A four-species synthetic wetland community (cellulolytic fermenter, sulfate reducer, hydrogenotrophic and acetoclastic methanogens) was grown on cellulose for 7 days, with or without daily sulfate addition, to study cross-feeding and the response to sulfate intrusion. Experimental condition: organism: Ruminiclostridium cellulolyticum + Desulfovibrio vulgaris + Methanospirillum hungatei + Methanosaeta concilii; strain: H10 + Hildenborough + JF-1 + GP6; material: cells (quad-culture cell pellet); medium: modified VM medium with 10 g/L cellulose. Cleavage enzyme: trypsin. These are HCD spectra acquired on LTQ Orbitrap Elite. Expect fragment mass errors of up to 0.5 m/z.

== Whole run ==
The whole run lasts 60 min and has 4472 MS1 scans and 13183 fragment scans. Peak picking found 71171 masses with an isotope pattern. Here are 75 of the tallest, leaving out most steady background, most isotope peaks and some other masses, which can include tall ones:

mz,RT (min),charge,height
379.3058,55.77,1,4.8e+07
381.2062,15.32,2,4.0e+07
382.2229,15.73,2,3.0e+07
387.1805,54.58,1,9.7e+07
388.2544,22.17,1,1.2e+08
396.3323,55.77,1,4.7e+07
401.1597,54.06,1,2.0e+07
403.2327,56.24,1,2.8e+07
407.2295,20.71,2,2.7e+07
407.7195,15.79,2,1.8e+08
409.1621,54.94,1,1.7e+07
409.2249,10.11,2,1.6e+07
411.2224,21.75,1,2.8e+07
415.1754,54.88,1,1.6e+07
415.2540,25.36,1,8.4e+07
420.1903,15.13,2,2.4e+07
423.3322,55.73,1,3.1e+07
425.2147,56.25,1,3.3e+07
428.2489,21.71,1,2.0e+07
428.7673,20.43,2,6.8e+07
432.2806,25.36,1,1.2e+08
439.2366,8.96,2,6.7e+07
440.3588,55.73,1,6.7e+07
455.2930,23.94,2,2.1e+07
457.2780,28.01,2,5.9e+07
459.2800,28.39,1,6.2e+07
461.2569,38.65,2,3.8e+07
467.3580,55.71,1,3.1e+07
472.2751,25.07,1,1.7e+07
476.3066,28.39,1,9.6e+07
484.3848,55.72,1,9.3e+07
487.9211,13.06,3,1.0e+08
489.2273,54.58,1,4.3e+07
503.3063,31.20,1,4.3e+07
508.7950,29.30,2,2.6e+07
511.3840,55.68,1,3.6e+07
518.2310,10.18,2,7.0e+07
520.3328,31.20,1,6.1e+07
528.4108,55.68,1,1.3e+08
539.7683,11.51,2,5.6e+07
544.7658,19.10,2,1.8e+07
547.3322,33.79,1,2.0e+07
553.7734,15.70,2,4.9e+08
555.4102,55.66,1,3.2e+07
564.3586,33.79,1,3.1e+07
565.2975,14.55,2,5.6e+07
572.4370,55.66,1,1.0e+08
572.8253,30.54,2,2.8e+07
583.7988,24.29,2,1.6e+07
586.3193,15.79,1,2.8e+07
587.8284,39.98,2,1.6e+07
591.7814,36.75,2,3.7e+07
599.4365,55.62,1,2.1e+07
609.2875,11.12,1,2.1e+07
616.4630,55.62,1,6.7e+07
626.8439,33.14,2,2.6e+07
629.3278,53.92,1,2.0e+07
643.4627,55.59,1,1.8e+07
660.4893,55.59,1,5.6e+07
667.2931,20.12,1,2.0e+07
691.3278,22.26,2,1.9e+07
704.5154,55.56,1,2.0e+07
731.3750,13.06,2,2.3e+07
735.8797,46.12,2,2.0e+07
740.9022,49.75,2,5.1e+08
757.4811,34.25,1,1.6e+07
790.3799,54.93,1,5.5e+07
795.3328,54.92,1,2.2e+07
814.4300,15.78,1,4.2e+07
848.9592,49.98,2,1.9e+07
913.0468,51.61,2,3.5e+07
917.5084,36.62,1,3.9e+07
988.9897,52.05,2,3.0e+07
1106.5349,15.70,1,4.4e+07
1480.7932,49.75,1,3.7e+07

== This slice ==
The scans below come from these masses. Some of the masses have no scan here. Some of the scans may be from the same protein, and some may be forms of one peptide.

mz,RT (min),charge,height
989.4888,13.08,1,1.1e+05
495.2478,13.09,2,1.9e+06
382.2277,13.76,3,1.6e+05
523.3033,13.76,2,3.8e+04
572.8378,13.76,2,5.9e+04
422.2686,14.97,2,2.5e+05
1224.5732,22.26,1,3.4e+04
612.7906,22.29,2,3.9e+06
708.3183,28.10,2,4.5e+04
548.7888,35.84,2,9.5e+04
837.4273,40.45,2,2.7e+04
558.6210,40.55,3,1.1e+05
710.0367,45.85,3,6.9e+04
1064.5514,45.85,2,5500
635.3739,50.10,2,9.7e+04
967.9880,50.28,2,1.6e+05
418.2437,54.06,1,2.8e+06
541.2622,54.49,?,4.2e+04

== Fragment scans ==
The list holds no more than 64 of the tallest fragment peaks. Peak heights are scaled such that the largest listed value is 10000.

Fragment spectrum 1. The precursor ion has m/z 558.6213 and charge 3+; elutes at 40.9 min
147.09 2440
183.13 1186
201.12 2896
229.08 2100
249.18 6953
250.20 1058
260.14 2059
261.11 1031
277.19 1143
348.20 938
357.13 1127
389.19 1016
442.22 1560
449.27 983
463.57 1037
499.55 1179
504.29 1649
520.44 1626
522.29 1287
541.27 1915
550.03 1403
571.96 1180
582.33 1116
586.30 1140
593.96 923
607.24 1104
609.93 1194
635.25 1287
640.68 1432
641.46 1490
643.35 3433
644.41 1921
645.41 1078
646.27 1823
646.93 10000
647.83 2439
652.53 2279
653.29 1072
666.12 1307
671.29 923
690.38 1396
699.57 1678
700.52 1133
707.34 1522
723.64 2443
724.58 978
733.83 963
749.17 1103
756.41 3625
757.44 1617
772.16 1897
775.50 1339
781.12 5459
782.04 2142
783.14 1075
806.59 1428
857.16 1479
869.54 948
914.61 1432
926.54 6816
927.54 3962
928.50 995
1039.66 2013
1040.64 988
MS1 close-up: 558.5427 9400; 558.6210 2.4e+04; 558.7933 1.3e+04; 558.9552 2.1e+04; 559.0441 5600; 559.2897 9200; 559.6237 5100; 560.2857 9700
Peak identities: 147.09 -> y1, 348.20 -> y4, 449.27 -> y5, 586.30 -> y6, 643.35 -> y7, 756.41 -> y8, 869.54 -> y9, 926.54 -> y10, 1039.66 -> y11, 520.44 -> y11++, 593.96 -> y12++, 666.12 -> y14++, 723.64 -> y15++, 781.12 -> y16++, 229.08 -> b2, 635.25 -> b6, 201.12 -> a2, 607.24 -> a6, 644.41 -> y7 isotope, 757.44 -> y8 isotope, 927.54 -> y10 isotope, 1040.64 -> y11 isotope
Shortlist:
  IDDGSFIGIIGHTGSGK | 99%
Protein: Energy-coupling factor transporter ATP-binding protein EcfA2 (Ccel_0791, B8I812)

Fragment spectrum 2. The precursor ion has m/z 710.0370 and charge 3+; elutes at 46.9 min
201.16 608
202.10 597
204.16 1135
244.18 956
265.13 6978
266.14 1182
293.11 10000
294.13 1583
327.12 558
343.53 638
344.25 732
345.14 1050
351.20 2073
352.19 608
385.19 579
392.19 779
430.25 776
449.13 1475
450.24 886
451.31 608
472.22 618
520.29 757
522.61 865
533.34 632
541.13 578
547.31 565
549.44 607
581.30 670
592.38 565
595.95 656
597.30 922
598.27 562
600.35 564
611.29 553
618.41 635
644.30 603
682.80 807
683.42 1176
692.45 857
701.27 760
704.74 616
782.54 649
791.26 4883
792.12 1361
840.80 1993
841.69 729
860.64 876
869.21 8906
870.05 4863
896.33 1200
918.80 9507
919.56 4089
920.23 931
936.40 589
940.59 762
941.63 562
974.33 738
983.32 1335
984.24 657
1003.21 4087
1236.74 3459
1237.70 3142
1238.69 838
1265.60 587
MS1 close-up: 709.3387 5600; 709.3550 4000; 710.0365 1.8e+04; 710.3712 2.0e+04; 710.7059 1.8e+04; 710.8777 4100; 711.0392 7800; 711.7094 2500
Peak identities: 204.16 -> y2, 351.20 -> y3, 450.24 -> y4, 597.30 -> y5, 940.59 -> y8, 1236.74 -> y11, 682.80 -> y12++, 791.26 -> y14++, 840.80 -> y15++, 869.21 -> y16++, 918.80 -> y17++, 983.32 -> y18++, 293.11 -> b2, 392.19 -> b3, 449.13 -> b4, 692.45 -> y6-H2O, 265.13 -> a2, 520.29 -> a5, 352.19 -> y3 isotope, 941.63 -> y8 isotope, 1237.70 -> y11 isotope
Shortlist:
  YEVGVTDKPAQTELFVFGK | 99%
Protein: GerMN domain-containing protein (Ccel_2216, B8I4Q4)

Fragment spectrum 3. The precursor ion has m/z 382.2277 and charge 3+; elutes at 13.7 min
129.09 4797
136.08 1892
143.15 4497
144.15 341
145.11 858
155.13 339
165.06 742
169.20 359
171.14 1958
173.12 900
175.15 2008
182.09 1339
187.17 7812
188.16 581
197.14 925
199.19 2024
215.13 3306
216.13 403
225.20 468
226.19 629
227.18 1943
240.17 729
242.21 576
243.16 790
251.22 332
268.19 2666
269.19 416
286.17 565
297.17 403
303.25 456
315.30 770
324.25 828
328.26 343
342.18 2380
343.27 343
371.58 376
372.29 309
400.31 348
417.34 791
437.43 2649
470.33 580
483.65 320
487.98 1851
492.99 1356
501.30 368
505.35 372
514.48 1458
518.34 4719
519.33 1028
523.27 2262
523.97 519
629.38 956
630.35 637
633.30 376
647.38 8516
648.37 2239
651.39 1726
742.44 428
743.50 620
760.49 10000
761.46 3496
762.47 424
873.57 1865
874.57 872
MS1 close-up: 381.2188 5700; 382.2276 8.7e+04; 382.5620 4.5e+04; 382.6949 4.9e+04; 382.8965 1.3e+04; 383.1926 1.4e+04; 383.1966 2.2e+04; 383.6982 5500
Peak identities: 175.15 -> y1, 303.25 -> y2, 417.34 -> y3, 518.34 -> y4, 647.38 -> y5, 324.25 -> y5++, 760.49 -> y6, 873.57 -> y7, 437.43 -> y7++, 487.98 -> y8++, 523.27 -> y9++, 171.14 -> b2, 501.30 -> y4-NH3, 629.38 -> y5-H2O, 742.44 -> y6-H2O, 514.48 -> y9-H2O++, 143.15 -> a2, 519.33 -> y4 isotope, 648.37 -> y5 isotope, 761.46 -> y6 isotope, 874.57 -> y7 isotope
Shortlist:
  VATLLETNKR | 99%
Protein: GerMN domain-containing protein (Ccel_2216, B8I4Q4)

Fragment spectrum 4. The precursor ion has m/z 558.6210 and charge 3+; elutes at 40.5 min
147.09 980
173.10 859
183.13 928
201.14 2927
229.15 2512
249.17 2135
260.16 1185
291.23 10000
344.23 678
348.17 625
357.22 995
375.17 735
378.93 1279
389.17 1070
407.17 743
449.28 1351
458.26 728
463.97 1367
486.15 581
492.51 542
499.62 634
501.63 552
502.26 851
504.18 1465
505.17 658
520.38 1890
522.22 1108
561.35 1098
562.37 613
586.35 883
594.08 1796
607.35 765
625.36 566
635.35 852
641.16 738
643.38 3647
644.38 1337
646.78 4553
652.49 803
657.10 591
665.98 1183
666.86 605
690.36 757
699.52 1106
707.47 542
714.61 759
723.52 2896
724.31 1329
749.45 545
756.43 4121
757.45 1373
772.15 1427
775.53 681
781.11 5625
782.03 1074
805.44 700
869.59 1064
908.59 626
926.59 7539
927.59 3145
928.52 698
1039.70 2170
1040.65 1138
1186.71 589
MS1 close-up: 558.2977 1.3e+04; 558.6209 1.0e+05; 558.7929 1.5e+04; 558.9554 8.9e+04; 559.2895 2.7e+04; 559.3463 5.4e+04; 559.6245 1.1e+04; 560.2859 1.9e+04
Same precursor as scan 1 and at about the same time. Recurring here: scan 1's y9, y10, y11, y11++, y12++, y14++, y15++ and y16++.
Peak identities: 147.09 -> y1, 291.23 -> y3, 348.17 -> y4, 449.28 -> y5, 586.35 -> y6, 643.38 -> y7, 756.43 -> y8, 378.93 -> y8++, 869.59 -> y9, 926.59 -> y10, 463.97 -> y10++, 1039.70 -> y11, 520.38 -> y11++, 1186.71 -> y12, 594.08 -> y12++, 665.98 -> y14++, 723.52 -> y15++, 781.11 -> y16++, 229.15 -> b2, 344.23 -> b3, 635.35 -> b6, 805.44 -> b8, 625.36 -> y7-H2O, 908.59 -> y10-H2O, 657.10 -> y14-H2O++, 714.61 -> y15-H2O++, 772.15 -> y16-H2O++, 201.14 -> a2, 607.35 -> a6, 644.38 -> y7 isotope, 757.45 -> y8 isotope, 927.59 -> y10 isotope, 1040.65 -> y11 isotope
Shortlist:
  IDDGSFIGIIGHTGSGK | 99%
Protein: Energy-coupling factor transporter ATP-binding protein EcfA2 (Ccel_0791, B8I812)

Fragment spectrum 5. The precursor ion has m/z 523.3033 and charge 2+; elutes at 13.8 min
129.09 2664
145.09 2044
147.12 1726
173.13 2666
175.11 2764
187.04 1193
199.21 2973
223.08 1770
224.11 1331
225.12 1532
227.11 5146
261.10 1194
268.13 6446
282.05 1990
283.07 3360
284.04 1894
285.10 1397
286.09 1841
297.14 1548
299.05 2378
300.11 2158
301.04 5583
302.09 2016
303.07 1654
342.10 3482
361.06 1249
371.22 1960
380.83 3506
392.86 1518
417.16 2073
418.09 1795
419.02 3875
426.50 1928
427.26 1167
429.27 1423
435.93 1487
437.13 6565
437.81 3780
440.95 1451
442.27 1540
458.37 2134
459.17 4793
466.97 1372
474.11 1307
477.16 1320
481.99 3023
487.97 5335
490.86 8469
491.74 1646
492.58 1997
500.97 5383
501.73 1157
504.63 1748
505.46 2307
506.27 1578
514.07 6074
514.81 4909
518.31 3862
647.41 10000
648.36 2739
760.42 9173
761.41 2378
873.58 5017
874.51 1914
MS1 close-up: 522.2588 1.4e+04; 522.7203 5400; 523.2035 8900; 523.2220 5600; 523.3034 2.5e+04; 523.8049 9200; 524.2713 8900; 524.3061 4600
Relative to scan 3, the neutral mass is about 99.07 Da lighter. The two peak together, so the shorter may have broken off the longer in the ion source. Shared peaks include that scan's y1, y3, y4, y5, y6, y7 and y8++.
Peak identities: 175.11 -> y1, 417.16 -> y3, 518.31 -> y4, 647.41 -> y5, 760.42 -> y6, 380.83 -> y6++, 873.58 -> y7, 487.97 -> y8++, 173.13 -> b2, 268.13 -> b3-H2O, 145.09 -> a2, 514.07 -> prec-H2O++, 648.36 -> y5 isotope, 761.41 -> y6 isotope, 874.51 -> y7 isotope
Shortlist:
  ATLLETNKR | 99%
Protein: GerMN domain-containing protein (Ccel_2216, B8I4Q4)

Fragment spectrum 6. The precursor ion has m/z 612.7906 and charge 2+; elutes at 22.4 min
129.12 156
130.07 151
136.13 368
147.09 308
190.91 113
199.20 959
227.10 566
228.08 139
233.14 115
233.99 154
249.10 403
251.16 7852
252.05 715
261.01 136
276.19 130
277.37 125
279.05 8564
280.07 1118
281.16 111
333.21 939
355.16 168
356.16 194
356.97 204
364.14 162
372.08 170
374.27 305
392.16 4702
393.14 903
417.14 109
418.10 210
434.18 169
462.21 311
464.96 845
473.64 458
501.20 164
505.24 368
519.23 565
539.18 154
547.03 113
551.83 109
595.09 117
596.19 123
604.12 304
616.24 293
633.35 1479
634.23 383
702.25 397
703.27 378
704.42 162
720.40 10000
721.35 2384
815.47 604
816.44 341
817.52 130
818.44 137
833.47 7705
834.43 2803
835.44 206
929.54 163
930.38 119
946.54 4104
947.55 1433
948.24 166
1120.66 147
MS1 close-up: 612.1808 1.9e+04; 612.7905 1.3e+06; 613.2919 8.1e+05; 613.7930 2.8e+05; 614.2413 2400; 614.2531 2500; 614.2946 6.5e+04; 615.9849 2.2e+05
Peak identities: 147.09 -> y1, 276.19 -> y2, 333.21 -> y3, 462.21 -> y4, 519.23 -> y5, 633.35 -> y6, 720.40 -> y7, 833.47 -> y8, 946.54 -> y9, 279.05 -> b2, 392.16 -> b3, 505.24 -> b4, 616.24 -> y6-NH3, 702.25 -> y7-H2O, 815.47 -> y8-H2O, 464.96 -> y9-H2O++, 374.27 -> b3-H2O, 251.16 -> a2, 136.13 -> immonium Y, 393.14 -> b3 isotope, 634.23 -> y6 isotope, 721.35 -> y7 isotope, 834.43 -> y8 isotope, 947.55 -> y9 isotope
Shortlist:
  DYLLSNGEGEK | 99%
Protein: SLH domain-containing protein (Ccel_0846, B8I8I8)

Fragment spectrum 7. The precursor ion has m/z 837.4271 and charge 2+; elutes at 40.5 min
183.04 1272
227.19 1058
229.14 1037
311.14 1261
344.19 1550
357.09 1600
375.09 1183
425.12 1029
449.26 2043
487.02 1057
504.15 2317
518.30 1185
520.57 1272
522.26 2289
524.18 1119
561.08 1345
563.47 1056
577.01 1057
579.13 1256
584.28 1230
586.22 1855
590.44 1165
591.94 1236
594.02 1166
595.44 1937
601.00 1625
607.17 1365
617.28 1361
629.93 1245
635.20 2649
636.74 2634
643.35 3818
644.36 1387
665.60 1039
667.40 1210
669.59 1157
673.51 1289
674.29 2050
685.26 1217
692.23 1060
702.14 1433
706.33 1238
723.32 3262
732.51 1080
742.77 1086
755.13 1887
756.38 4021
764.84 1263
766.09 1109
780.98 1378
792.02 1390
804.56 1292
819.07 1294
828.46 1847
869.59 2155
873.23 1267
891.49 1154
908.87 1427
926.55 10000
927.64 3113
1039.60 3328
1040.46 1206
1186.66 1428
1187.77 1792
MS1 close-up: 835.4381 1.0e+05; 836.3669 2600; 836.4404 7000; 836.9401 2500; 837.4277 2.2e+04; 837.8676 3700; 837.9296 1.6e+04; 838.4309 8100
The same neutral mass as scan 4, in a different charge state and at about the same time. Recurring here: scan 4's y8, y9, y10, y11, y12, y12++, y15++ and y16++.
Peak identities: 449.26 -> y5, 586.22 -> y6, 643.35 -> y7, 756.38 -> y8, 869.59 -> y9, 926.55 -> y10, 1039.60 -> y11, 1186.66 -> y12, 594.02 -> y12++, 723.32 -> y15++, 780.98 -> y16++, 229.14 -> b2, 344.19 -> b3, 635.20 -> b6, 617.28 -> b6-H2O, 828.46 -> prec-H2O++, 644.36 -> y7 isotope, 927.64 -> y10 isotope, 1040.46 -> y11 isotope
Shortlist:
  IDDGSFIGIIGHTGSGK | 99%
Protein: Energy-coupling factor transporter ATP-binding protein EcfA2 (Ccel_0791, B8I812)

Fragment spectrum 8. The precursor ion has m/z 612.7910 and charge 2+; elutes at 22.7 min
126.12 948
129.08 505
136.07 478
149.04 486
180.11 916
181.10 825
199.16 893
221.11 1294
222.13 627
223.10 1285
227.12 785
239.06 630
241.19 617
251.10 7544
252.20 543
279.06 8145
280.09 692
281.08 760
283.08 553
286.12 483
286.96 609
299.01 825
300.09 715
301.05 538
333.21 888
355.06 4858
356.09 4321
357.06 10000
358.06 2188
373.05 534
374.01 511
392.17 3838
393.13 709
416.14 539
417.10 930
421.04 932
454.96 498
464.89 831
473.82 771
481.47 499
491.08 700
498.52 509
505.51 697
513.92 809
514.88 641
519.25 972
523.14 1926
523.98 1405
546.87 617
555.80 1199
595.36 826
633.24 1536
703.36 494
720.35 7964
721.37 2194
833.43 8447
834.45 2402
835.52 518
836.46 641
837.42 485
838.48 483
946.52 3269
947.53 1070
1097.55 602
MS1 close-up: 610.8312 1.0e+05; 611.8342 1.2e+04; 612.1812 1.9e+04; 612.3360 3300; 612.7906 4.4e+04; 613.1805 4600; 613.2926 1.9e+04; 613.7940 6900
Same precursor as scan 6 and at about the same time. Shared peaks include scan 6's b2, b3, y3, y5, y6, y7, y8 and y9.
Peak identities: 333.21 -> y3, 519.25 -> y5, 633.24 -> y6, 720.35 -> y7, 833.43 -> y8, 417.10 -> y8++, 946.52 -> y9, 473.82 -> y9++, 279.06 -> b2, 392.17 -> b3, 129.08 -> y1-H2O, 703.36 -> y7-NH3, 464.89 -> y9-H2O++, 251.10 -> a2, 136.07 -> immonium Y, 393.13 -> b3 isotope, 721.37 -> y7 isotope, 834.45 -> y8 isotope, 947.53 -> y9 isotope
Shortlist:
  DYLLSNGEGEK | 99%
Protein: SLH domain-containing protein (Ccel_0846, B8I8I8)

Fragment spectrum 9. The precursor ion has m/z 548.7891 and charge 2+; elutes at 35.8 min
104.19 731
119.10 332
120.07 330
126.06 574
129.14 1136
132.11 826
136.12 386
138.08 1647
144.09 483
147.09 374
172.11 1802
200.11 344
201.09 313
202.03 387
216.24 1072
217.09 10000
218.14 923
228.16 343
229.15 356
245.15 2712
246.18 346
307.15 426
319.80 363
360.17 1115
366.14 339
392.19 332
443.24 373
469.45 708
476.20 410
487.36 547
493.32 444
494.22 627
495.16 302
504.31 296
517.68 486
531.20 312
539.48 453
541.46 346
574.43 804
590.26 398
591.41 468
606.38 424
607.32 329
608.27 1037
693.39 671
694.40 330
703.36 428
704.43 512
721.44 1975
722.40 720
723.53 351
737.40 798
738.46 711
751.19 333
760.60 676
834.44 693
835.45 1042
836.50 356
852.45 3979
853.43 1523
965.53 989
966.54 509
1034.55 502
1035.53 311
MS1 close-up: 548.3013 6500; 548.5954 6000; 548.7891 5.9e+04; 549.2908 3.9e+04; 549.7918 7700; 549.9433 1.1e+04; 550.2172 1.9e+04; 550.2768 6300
Peak identities: 132.11 -> y1, 487.36 -> y4, 574.43 -> y5, 737.40 -> y6, 852.45 -> y7, 360.17 -> b3, 721.44 -> b6-NH3, 217.09 -> a2, 245.15 -> b2 or y2, 835.45 -> y7-NH3 or b7-NH3, 965.53 -> y8 or b8, 136.12 -> immonium Y, 722.40 -> b6-NH3 isotope, 853.43 -> y7 isotope
Shortlist:
  MIDYSKNIL | 99%
Protein: Carbamoyl phosphate synthase small chain (carA, B8I772)

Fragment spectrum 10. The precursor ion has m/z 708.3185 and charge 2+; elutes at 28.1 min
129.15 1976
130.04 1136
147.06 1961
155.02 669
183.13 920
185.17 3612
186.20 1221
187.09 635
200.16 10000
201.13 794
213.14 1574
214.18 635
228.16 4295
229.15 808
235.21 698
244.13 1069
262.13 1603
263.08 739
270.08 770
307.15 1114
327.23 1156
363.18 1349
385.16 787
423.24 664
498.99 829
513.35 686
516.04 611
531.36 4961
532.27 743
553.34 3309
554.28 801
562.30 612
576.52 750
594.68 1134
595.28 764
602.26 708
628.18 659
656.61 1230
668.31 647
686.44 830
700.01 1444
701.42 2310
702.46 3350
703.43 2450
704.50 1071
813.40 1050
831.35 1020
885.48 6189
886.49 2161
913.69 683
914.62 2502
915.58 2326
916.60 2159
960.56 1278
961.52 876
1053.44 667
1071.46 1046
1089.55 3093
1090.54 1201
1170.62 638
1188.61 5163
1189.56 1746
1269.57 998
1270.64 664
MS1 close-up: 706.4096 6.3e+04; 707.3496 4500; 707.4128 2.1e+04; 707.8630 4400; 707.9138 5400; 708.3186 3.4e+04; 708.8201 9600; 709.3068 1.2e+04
Peak identities: no assignments
Shortlist: no peptide assigned

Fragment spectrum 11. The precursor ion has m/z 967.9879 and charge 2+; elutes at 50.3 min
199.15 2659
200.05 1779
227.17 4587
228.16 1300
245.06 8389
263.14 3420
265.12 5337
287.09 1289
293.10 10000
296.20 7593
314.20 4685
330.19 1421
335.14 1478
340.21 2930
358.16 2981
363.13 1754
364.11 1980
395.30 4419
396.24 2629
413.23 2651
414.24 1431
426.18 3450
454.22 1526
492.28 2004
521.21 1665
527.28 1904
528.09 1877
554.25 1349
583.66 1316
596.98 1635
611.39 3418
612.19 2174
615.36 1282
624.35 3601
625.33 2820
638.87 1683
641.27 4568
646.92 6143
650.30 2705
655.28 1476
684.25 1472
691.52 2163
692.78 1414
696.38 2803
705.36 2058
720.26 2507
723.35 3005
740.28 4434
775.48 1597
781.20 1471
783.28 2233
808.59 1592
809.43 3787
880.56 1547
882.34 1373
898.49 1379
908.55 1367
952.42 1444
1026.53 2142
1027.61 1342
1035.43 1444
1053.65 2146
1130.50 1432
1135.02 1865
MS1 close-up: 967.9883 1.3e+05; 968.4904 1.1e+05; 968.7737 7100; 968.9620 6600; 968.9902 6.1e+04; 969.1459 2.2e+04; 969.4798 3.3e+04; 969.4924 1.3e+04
Peak identities: 263.14 -> y2, 426.18 -> y3, 554.25 -> y5, 696.38 -> y7, 783.28 -> y8, 882.34 -> y9, 227.17 -> b2, 314.20 -> b3, 413.23 -> b4, 624.35 -> b6, 1053.65 -> b10, 245.06 -> y2-H2O, 296.20 -> b3-H2O, 395.30 -> b4-H2O, 492.28 -> b5-H2O, 809.43 -> b8-NH3, 199.15 -> a2
Shortlist:
  LLSVPNTTNLVSAAGAYED | 99%
Protein: SLH domain-containing protein (Ccel_0846, B8I8I8)

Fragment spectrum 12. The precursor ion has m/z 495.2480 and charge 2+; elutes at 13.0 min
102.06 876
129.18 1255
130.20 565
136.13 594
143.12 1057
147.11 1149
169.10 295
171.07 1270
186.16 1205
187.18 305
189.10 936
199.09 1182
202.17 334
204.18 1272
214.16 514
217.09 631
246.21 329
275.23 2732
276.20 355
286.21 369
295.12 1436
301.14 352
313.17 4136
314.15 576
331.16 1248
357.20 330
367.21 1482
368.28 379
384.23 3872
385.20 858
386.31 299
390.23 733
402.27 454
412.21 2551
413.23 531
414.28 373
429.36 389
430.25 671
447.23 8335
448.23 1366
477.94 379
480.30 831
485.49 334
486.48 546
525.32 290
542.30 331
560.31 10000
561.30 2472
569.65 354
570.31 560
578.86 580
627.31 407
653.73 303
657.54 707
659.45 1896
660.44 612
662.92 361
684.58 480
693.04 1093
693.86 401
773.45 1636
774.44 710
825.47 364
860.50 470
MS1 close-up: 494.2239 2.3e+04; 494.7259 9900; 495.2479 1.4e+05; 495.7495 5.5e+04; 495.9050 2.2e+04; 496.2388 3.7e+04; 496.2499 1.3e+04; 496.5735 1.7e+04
Peak identities: 147.11 -> y1, 204.18 -> y2, 275.23 -> y3, 390.23 -> y4, 447.23 -> y5, 560.31 -> y6, 659.45 -> y7, 773.45 -> y8, 860.50 -> y9, 217.09 -> b2, 331.16 -> b3, 129.18 -> y1-H2O, 186.16 -> y2-H2O, 542.30 -> y6-H2O, 199.09 -> b2-H2O, 313.17 -> b3-H2O, 412.21 -> b4-H2O, 525.32 -> b5-H2O, 825.47 -> b9-H2O, 102.06 -> a1, 189.10 -> a2, 402.27 -> a4, 448.23 -> y5 isotope, 561.30 -> y6 isotope, 660.44 -> y7 isotope, 774.44 -> y8 isotope
Shortlist:
  ESNVLGDAGK | 99%
Protein: GerMN domain-containing protein (Ccel_2216, B8I4Q4)

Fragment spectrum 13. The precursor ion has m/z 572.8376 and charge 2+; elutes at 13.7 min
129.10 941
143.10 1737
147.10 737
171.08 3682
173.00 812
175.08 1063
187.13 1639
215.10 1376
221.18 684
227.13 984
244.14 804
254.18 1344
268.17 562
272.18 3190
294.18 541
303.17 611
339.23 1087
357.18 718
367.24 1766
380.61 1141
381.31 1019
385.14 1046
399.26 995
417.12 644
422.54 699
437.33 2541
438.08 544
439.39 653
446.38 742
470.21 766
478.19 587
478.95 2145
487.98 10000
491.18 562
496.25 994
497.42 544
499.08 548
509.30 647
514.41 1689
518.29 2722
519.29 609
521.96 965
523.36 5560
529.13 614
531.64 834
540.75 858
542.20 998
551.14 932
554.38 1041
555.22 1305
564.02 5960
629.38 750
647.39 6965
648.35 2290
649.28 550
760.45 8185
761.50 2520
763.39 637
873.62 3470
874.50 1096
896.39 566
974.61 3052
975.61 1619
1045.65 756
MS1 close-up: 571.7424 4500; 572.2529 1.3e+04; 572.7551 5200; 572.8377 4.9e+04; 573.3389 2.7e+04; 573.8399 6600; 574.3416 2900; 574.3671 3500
Same neutral mass as scan 3, at another charge and at about the same time. Shared peaks include scan 3's y2, y4, y5, y6, y7, y7++, y8++ and y9++.
Peak identities: 175.08 -> y1, 303.17 -> y2, 518.29 -> y4, 647.39 -> y5, 760.45 -> y6, 873.62 -> y7, 437.33 -> y7++, 974.61 -> y8, 487.98 -> y8++, 1045.65 -> y9, 523.36 -> y9++, 171.08 -> b2, 272.18 -> b3, 385.14 -> b4, 399.26 -> y3-H2O, 629.38 -> y5-H2O, 478.95 -> y8-H2O++, 254.18 -> b3-H2O, 367.24 -> b4-H2O, 143.10 -> a2, 244.14 -> a3, 357.18 -> a4, 564.02 -> prec-H2O++, 519.29 -> y4 isotope, 648.35 -> y5 isotope, 761.50 -> y6 isotope, 874.50 -> y7 isotope, 975.61 -> y8 isotope
Shortlist:
  VATLLETNKR | 99%
Protein: GerMN domain-containing protein (Ccel_2216, B8I4Q4)

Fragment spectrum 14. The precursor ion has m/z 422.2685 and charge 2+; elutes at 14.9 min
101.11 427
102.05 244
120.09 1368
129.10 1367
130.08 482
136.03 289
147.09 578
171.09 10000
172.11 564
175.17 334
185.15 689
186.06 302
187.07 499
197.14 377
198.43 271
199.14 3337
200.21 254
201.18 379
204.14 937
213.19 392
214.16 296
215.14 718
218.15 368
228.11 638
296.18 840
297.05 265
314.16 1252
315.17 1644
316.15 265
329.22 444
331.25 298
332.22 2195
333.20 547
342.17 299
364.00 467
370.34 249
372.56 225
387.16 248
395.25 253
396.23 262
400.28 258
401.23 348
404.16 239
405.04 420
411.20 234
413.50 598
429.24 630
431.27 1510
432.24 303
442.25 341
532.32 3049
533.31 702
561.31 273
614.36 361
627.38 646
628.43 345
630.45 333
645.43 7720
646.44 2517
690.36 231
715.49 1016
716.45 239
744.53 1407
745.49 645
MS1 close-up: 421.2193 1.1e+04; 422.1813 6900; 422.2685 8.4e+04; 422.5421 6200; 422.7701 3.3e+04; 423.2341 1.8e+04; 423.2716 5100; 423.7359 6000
Peak identities: 147.09 -> y1, 204.14 -> y2, 332.22 -> y3, 431.27 -> y4, 532.32 -> y5, 645.43 -> y6, 744.53 -> y7, 199.14 -> b2, 129.10 -> y1-H2O, 187.07 -> y2-NH3, 314.16 -> y3-H2O, 315.17 -> y3-NH3, 627.38 -> y6-H2O, 395.25 -> b4-H2O, 171.09 -> a2, 432.24 -> y4 isotope, 533.31 -> y5 isotope, 646.44 -> y6 isotope, 745.49 -> y7 isotope
Shortlist:
  VVLTVQGK | 99%
Protein: GerMN domain-containing protein (Ccel_2216, B8I4Q4)

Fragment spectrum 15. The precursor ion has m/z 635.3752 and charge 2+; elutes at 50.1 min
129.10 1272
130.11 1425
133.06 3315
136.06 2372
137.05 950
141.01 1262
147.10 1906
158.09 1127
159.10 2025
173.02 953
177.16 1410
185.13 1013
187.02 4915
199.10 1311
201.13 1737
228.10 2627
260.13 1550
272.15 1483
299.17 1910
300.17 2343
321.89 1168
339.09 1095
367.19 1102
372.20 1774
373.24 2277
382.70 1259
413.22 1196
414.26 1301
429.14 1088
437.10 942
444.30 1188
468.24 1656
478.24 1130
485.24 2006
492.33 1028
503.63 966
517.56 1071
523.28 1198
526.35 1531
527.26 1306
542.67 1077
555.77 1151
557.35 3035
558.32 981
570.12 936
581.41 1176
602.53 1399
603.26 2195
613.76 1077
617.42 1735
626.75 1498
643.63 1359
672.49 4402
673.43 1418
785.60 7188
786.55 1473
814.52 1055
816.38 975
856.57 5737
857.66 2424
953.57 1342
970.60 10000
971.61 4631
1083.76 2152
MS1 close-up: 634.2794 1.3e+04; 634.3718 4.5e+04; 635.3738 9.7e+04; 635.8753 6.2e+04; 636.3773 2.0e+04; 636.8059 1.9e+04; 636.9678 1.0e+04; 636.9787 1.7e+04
Peak identities: 147.10 -> y1, 260.13 -> y2, 373.24 -> y3, 444.30 -> y4, 557.35 -> y5, 672.49 -> y6, 785.60 -> y7, 856.57 -> y8, 970.60 -> y9, 1083.76 -> y10, 187.02 -> b2, 300.17 -> b3, 414.26 -> b4, 485.24 -> b5, 129.10 -> y1-H2O, 130.11 -> y1-NH3, 953.57 -> y9-NH3, 468.24 -> b5-NH3, 159.10 -> a2, 272.15 -> a3, 558.32 -> y5 isotope, 673.43 -> y6 isotope, 786.55 -> y7 isotope, 857.66 -> y8 isotope, 971.61 -> y9 isotope
Shortlist:
  GEINALDLALLK | 99%
Protein: cellulase (Ccel_0735, B8I7V7)

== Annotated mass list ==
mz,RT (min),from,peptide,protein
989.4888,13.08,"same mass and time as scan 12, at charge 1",ESNVLGDAGK,GerMN domain-containing protein (B8I4Q4)
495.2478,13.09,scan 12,ESNVLGDAGK,GerMN domain-containing protein (B8I4Q4)
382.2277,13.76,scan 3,VATLLETNKR,GerMN domain-containing protein (B8I4Q4)
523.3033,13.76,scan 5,ATLLETNKR,GerMN domain-containing protein (B8I4Q4)
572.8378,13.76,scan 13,VATLLETNKR,GerMN domain-containing protein (B8I4Q4)
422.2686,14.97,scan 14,VVLTVQGK,GerMN domain-containing protein (B8I4Q4)
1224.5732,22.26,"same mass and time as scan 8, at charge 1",DYLLSNGEGEK,SLH domain-containing protein (B8I8I8)
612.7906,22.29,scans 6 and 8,DYLLSNGEGEK,SLH domain-containing protein (B8I8I8)
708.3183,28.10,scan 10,not assigned,-
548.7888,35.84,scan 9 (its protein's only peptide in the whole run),MIDYSKNIL,carA (rests on one peptide)
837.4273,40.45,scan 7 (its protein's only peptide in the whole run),IDDGSFIGIIGHTGSGK,Energy-coupling factor transporter ATP-binding protein EcfA2 (B8I812) (rests on one peptide)
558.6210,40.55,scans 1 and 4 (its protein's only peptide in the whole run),IDDGSFIGIIGHTGSGK,Energy-coupling factor transporter ATP-binding protein EcfA2 (B8I812) (rests on one peptide)
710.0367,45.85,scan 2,YEVGVTDKPAQTELFVFGK,GerMN domain-containing protein (B8I4Q4)
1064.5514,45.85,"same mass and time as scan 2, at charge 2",YEVGVTDKPAQTELFVFGK,GerMN domain-containing protein (B8I4Q4)
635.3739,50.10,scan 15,GEINALDLALLK,cellulase (B8I7V7)
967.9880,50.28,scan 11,LLSVPNTTNLVSAAGAYED,SLH domain-containing protein (B8I8I8)
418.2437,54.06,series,"probably a PEG-type polymer or detergent, one of a series with steps of C2H4O",-
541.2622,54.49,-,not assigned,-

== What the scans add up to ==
- Scans 2, 3, 5, 12, 13 and 14: 5 peptides of GerMN domain-containing protein (Ccel_2216, B8I4Q4). These scans cover residues 31-40, 58-76, 118-127 and 149-156 of its 184 residues.
- Scans 6, 8 and 11: 2 peptides of SLH domain-containing protein (Ccel_0846, B8I8I8). These scans cover residues 255-284 of its 327 residues.